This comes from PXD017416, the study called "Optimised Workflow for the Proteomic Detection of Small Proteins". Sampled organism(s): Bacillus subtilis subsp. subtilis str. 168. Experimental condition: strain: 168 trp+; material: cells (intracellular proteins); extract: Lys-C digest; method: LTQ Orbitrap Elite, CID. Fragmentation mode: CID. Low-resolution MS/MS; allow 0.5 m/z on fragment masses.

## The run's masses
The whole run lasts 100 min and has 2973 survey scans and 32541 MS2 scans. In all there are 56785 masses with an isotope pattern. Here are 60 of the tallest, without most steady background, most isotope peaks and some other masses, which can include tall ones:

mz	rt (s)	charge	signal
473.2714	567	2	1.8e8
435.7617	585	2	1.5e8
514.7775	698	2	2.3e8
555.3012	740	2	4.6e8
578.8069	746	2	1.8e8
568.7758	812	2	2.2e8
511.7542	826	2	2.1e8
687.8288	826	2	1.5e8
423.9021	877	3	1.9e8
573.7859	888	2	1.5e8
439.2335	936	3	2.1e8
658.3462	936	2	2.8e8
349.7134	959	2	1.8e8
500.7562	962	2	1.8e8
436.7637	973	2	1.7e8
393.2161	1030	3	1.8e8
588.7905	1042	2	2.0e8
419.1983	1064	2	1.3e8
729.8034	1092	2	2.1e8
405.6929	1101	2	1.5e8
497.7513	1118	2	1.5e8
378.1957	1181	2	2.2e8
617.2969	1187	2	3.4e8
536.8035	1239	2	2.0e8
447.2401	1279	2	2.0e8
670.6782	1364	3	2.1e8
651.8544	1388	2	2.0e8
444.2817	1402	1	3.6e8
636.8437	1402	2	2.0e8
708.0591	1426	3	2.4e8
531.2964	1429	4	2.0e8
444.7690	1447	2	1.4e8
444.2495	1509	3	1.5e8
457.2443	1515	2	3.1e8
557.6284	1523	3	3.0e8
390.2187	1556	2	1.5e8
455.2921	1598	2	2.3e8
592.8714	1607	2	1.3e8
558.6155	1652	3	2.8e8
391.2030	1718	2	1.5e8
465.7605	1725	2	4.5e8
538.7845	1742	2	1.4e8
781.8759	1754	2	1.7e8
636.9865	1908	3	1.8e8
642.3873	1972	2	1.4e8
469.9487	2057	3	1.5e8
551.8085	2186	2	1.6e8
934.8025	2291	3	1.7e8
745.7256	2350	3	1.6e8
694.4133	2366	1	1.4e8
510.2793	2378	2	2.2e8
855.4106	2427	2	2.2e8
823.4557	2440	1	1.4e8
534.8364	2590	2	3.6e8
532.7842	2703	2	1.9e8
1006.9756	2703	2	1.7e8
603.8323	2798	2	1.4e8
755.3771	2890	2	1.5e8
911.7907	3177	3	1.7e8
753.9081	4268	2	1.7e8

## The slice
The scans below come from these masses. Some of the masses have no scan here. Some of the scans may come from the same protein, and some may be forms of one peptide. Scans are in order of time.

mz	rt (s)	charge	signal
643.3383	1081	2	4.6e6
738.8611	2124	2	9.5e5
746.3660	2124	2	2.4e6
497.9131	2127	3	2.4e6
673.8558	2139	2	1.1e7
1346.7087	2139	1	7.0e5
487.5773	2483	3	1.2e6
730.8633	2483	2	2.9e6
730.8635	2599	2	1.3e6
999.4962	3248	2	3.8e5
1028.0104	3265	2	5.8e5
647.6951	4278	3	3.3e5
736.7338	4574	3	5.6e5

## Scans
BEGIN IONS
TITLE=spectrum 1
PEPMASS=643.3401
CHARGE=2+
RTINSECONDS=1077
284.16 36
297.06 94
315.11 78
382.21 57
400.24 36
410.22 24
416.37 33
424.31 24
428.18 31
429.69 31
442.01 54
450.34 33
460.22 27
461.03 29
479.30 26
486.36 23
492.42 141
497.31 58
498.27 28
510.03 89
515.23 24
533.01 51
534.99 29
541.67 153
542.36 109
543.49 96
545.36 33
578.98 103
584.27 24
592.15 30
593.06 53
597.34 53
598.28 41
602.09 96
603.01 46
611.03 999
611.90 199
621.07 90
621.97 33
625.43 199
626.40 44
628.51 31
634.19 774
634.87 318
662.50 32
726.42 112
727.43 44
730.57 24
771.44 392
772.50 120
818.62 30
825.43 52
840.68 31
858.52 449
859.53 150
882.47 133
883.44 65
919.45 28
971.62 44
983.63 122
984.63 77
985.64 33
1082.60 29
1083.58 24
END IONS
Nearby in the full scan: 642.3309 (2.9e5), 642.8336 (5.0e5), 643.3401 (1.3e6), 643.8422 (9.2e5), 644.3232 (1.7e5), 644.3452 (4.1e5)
Peptide candidates: {"EANISPEEIRK": "firm, 99%"}
Fragment matches:
634.19,p-H2O++
858.52,y7
771.44,y6
859.53,y7 isotope
772.50,y6 isotope
578.98,y10++
297.06,b3-H2O
315.11,b3
497.31,b5-H2O
971.62,y8
400.24,a4
416.37,y3
545.36,y4
428.18,b4
429.69,y7++
584.27,a6
515.23,b5
410.22,b4-H2O
486.36,y8++

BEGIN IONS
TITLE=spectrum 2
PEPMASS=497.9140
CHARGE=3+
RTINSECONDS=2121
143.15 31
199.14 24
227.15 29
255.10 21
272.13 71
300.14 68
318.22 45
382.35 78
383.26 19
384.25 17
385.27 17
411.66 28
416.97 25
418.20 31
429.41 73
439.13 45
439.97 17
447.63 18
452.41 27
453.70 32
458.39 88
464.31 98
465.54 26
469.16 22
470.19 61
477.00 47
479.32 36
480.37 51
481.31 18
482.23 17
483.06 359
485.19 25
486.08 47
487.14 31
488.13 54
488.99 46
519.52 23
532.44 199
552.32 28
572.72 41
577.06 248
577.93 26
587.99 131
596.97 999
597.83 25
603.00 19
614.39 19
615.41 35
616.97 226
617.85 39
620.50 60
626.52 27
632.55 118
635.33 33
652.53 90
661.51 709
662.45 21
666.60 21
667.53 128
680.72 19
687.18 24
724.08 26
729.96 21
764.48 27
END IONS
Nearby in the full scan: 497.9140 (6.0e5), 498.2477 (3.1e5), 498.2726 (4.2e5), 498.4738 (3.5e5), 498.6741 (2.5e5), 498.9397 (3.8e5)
Peptide candidates: {"(cam)-LEEWIEMSNRK": "fair, 80%"}
Fragment matches:
596.97,y9++
661.51,y10++
532.44,y8++
587.99,y9-H2O++
652.53,y10-H2O++
272.13,a2
300.14,b2
318.22,y5++
615.41,b4
635.33,y5
143.15,a1
764.48,y6

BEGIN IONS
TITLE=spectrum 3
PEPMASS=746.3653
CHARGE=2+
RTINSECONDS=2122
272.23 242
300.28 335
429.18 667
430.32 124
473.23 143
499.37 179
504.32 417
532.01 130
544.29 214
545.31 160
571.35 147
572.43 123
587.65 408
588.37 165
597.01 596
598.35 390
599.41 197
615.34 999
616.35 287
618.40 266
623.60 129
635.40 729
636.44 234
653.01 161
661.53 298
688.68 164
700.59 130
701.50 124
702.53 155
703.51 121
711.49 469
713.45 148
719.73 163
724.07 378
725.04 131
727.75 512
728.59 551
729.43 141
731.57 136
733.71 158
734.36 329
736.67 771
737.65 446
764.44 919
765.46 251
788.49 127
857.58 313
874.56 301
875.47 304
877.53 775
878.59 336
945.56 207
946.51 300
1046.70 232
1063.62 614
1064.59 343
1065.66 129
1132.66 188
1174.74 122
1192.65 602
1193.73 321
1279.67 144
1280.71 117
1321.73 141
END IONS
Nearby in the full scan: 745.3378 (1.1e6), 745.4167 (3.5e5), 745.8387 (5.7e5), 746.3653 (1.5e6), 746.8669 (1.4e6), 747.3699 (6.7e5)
Peptide candidates: {"(cam)-LEEWIEMSNRK": "good, 85%"}
Fragment matches:
615.34,b4
764.44,y6
877.53,y7
635.40,y5
429.18,b3
1063.62,y8
1192.65,y9
597.01,y9++
504.32,y4
1064.59,y8 isotope
878.59,y7 isotope
300.28,b2
1193.73,y9 isotope
857.58,b6
661.53,y10++
616.35,b4 isotope
618.40,y5-NH3
765.46,y6 isotope
272.23,a2
636.44,y5 isotope
1321.73,y10
430.32,b3 isotope

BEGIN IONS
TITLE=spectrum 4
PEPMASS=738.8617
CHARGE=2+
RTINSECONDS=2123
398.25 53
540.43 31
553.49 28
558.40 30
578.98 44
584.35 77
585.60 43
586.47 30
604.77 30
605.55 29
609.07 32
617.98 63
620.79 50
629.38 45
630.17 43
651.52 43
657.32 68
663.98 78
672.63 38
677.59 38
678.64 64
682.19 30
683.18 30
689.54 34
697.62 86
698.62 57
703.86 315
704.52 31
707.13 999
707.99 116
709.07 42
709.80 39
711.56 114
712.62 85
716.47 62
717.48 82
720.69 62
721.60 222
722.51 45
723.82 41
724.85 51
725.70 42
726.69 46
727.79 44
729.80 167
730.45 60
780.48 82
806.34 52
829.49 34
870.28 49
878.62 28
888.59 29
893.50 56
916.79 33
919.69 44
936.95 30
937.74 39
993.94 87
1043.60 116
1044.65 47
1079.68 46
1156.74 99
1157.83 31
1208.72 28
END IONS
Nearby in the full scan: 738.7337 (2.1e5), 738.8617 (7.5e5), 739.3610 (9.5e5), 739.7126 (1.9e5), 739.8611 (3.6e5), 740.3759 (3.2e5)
Peptide candidates: {"(+26)-LEEWIEM(ox)SNRK": "good, 85%"}
Fragment matches:
729.80,p-H2O++
697.62,b5
780.48,y6
584.35,b4
893.50,y7
398.25,b3
1079.68,y8
1208.72,y9

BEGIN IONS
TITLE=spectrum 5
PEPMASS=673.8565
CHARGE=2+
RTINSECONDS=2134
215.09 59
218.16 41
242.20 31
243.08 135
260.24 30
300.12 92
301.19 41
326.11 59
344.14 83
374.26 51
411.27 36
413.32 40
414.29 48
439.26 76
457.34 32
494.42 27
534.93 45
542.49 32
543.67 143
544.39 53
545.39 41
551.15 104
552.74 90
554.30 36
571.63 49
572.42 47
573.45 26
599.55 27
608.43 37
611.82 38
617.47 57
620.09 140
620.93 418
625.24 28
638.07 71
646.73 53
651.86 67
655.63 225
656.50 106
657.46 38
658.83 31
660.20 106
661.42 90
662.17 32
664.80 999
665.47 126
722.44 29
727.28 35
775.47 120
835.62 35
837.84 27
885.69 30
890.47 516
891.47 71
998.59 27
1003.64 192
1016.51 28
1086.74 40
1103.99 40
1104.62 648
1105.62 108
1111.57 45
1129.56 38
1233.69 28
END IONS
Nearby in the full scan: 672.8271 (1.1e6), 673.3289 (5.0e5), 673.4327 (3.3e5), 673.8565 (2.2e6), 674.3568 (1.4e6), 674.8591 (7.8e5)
Peptide candidates: {"IETIDDDTLIAK": "firm, 99%"}
Fragment matches:
664.80,p-H2O++
1104.62,y10
890.47,y8
1003.64,y9
243.08,b2
775.47,y7
1105.62,y10 isotope
660.20,y6
552.74,y10++
344.14,b3
439.26,b4-H2O
891.47,y8 isotope
215.09,a2
326.11,b3-H2O
617.47,y11++
544.39,a5
1111.57,b10-H2O
218.16,y2
1086.74,y10-H2O
1129.56,b10
554.30,b5-H2O
457.34,b4
1016.51,b9
1233.69,y11
998.59,b9-H2O

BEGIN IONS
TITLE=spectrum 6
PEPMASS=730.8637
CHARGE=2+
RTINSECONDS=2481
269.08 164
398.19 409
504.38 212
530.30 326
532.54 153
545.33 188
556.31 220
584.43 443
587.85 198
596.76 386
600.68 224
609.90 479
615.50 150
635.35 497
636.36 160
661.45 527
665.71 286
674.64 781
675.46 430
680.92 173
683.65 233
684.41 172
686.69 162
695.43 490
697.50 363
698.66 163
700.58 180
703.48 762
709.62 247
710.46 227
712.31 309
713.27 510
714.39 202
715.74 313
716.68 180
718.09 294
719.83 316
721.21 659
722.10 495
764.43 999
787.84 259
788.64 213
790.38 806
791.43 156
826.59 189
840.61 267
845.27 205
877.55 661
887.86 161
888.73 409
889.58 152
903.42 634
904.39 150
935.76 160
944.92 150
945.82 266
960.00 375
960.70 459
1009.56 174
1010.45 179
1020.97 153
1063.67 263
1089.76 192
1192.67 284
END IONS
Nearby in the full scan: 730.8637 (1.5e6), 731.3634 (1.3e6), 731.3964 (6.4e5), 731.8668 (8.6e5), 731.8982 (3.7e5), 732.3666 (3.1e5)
Compared with scan 4, the neutral mass is about 16.00 Da lighter. Recurring here: that scan's b3, b4 and b5. Moved by the same mass: that scan's y6 to 764.43, y7 to 877.55, y8 to 1063.67, y9 to 1192.67.
Peptide candidates: {"(+26)-LEEWIEMSNRK": "good, 90%"}
Fragment matches:
764.43,y6
877.55,y7
661.45,y10++
635.35,y5
584.43,b4
398.19,b3
596.76,y9++
697.50,b5
1192.67,y9
1063.67,y8
556.31,a4
504.38,y4
826.59,b6
269.08,b2
698.66,b5 isotope
636.36,y5 isotope
532.54,y8++

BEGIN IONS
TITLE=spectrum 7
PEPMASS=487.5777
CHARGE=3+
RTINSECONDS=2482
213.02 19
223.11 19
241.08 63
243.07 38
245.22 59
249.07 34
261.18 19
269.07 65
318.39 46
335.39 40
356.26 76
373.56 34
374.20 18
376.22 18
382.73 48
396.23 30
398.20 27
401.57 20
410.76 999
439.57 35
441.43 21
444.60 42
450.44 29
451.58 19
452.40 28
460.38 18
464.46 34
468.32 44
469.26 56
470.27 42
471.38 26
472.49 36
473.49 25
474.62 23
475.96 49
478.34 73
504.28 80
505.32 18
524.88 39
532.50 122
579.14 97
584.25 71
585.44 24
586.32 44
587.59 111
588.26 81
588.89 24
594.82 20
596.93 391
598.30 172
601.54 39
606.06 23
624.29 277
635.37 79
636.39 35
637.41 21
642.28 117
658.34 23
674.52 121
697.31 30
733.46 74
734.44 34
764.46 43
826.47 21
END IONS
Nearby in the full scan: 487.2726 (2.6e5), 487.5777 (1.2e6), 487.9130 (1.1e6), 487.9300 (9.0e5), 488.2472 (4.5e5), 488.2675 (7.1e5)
Same neutral mass as scan 6, in a different charge state and at about the same time. Shared peaks include that scan's b4, b5, b6, y4, y5, y6, y8++ and y9++.
Peptide candidates: {"(+26)-LEEWIEMSNRK": "fair, 70%"}
Fragment matches:
596.93,y9++
532.50,y8++
588.26,y9-NH3++ or y9-H2O++
504.28,y4
635.37,y5
584.25,b4
269.07,b2
382.73,y6++
764.46,y6
636.39,y5 isotope
697.31,b5
398.20,b3
585.44,b4 isotope
826.47,b6
505.32,y4 isotope

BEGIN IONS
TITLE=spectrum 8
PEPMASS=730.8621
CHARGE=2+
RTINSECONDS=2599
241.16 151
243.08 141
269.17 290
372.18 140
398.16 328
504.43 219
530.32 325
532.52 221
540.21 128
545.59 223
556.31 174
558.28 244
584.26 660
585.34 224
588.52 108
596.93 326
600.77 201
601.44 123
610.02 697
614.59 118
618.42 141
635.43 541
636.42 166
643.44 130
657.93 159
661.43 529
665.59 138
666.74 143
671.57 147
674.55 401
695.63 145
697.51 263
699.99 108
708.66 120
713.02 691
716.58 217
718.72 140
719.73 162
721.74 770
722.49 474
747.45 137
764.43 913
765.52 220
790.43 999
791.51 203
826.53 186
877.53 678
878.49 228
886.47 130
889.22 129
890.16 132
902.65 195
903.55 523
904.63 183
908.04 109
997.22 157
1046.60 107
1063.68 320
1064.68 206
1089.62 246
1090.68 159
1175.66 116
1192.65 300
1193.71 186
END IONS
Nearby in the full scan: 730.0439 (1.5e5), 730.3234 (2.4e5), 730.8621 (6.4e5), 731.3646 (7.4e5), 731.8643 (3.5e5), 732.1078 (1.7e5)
Same precursor as scan 6, but 2 min later. Shared peaks include scan 6's y5, y6, y7, y8, y8++, y9, y9++ and y10++.
Peptide candidates: {"(+26)-LEEWIEMSNRK": "good, 90%"}
Fragment matches:
764.43,y6
721.74,p-H2O++
877.53,y7
584.26,b4
635.43,y5
661.43,y10++
398.16,b3
596.93,y9++
1063.68,y8
1192.65,y9
269.17,b2
697.51,b5
878.49,y7 isotope
585.34,b4 isotope
532.52,y8++
765.52,y6 isotope
504.43,y4
1064.68,y8 isotope
1193.71,y9 isotope
826.53,b6
556.31,a4
636.42,y5 isotope
241.16,a2
747.45,y6-NH3
1175.66,y9-NH3
1046.60,y8-NH3

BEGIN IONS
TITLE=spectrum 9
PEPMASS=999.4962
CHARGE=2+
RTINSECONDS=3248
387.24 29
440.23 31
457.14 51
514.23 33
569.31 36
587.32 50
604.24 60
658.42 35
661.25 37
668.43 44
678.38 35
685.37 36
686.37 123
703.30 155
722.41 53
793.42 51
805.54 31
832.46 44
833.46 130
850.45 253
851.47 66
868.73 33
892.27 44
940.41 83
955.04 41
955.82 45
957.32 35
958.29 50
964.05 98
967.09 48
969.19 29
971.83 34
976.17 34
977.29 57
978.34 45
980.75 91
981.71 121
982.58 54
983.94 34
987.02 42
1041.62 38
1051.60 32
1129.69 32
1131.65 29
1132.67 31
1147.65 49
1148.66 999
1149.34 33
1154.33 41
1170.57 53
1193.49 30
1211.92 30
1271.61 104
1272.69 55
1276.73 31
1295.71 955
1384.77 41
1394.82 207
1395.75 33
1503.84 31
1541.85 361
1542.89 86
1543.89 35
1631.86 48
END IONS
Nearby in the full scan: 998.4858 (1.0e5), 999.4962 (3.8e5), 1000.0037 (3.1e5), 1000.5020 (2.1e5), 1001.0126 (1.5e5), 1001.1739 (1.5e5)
Peptide candidates: {"GDANVFVFPSLEAGNIGYK": "good, 90%"}
Fragment matches:
1148.66,y11
1295.71,y12
1541.85,y14
850.45,b8
1394.82,y13
703.30,b7
833.46,b8-NH3 or y8-H2O
686.37,b7-NH3
1542.89,y14 isotope
851.47,y8
604.24,b6
722.41,y7
457.14,b5
587.32,b6-NH3
1147.65,b11
1631.86,b16
832.46,b8-H2O
685.37,b7-H2O
1395.75,y13 isotope
1051.60,y10
1129.69,b11-H2O
1276.73,b12
440.23,b5-NH3
1131.65,y11-NH3

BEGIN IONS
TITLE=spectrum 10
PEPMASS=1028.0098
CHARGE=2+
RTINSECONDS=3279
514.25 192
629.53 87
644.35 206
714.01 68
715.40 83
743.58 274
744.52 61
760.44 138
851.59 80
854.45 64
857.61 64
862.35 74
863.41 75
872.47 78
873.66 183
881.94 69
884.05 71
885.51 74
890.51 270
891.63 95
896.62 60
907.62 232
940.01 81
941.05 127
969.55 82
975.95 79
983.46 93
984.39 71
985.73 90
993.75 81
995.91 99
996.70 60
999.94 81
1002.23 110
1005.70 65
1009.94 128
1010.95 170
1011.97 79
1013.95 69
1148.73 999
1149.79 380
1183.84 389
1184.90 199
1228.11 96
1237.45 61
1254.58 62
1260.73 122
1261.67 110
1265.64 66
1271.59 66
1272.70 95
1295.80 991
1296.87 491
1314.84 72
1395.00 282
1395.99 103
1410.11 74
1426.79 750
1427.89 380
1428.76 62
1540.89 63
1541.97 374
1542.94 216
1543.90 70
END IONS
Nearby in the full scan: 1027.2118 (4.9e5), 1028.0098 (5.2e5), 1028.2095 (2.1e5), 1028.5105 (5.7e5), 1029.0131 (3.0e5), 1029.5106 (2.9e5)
Peptide candidates: {"GD(cam)ANVFVFPSLEAGNIGYK": "speculative, 20%", "(cam)-GDANVFVFPSLEAGNIGYK": "speculative, 10%"}
Too few site-determining ions to place the modification firmly.
Fragment matches (best match):
1148.73,y11
1295.80,y12
1296.87,y12 isotope
1149.79,y11 isotope
1541.97,y14
1395.00,y13
743.58,b7-NH3
890.51,b8-NH3
907.62,b8
1542.94,y14 isotope
644.35,b6-NH3
514.25,b5
760.44,b7
1395.99,y13 isotope
891.63,b8-NH3 isotope
999.94,y18++
851.59,y8
744.52,b7-NH3 isotope

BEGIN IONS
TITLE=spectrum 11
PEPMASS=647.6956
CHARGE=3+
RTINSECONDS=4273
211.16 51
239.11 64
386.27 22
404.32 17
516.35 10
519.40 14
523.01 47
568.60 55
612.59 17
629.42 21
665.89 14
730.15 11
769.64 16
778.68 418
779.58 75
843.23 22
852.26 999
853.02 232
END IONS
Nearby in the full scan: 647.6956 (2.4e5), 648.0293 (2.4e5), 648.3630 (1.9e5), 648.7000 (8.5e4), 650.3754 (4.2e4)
Peptide candidates: {"(+26)-IVFPEGLDERILEAVSK": "speculative, 35%"}
Fragment matches:
852.26,y15++
778.68,y14++
239.11,b2
568.60,y15+++
211.16,a2
523.01,y9++
843.23,y15-H2O++
629.42,y6-NH3
404.32,y4

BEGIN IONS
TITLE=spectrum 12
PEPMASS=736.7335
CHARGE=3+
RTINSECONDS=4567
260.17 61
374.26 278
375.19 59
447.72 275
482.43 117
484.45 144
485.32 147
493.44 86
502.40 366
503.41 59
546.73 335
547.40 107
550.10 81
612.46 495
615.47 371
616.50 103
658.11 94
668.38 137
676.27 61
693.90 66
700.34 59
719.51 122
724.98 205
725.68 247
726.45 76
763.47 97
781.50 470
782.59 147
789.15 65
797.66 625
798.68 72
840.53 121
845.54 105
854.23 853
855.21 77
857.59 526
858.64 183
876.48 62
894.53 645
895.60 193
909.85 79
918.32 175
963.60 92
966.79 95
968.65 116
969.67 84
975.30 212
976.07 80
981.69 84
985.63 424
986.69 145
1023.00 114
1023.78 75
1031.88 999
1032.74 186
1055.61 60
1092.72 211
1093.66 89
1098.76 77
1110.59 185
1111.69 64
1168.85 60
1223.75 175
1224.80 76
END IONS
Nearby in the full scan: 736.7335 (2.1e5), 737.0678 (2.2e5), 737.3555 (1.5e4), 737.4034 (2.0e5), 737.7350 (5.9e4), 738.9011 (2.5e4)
Peptide candidates: not identified

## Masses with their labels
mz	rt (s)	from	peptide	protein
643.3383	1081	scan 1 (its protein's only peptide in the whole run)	EANISPEEIRK	sinI (rests on one peptide)
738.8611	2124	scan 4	(+26)-LEEWIEM(ox)SNRK	yugI
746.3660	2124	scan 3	(cam)-LEEWIEMSNRK	yugI
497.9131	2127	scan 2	(cam)-LEEWIEMSNRK (uncertain)	yugI, if the peptide is right
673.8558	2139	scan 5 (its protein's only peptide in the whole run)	IETIDDDTLIAK	ylaI (rests on one peptide)
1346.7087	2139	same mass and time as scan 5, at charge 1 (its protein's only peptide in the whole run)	IETIDDDTLIAK	ylaI (rests on one peptide)
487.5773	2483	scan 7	(+26)-LEEWIEMSNRK (uncertain)	yugI, if the peptide is right
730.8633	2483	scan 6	(+26)-LEEWIEMSNRK	yugI
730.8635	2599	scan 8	(+26)-LEEWIEMSNRK	yugI
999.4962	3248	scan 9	GDANVFVFPSLEAGNIGYK	pta
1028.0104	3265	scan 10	GD(cam)ANVFVFPSLEAGNIGYK (only a guess)	pta, if the peptide is right
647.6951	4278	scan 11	(+26)-IVFPEGLDERILEAVSK (only a guess)	pta, if the peptide is right
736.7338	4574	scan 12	no label	-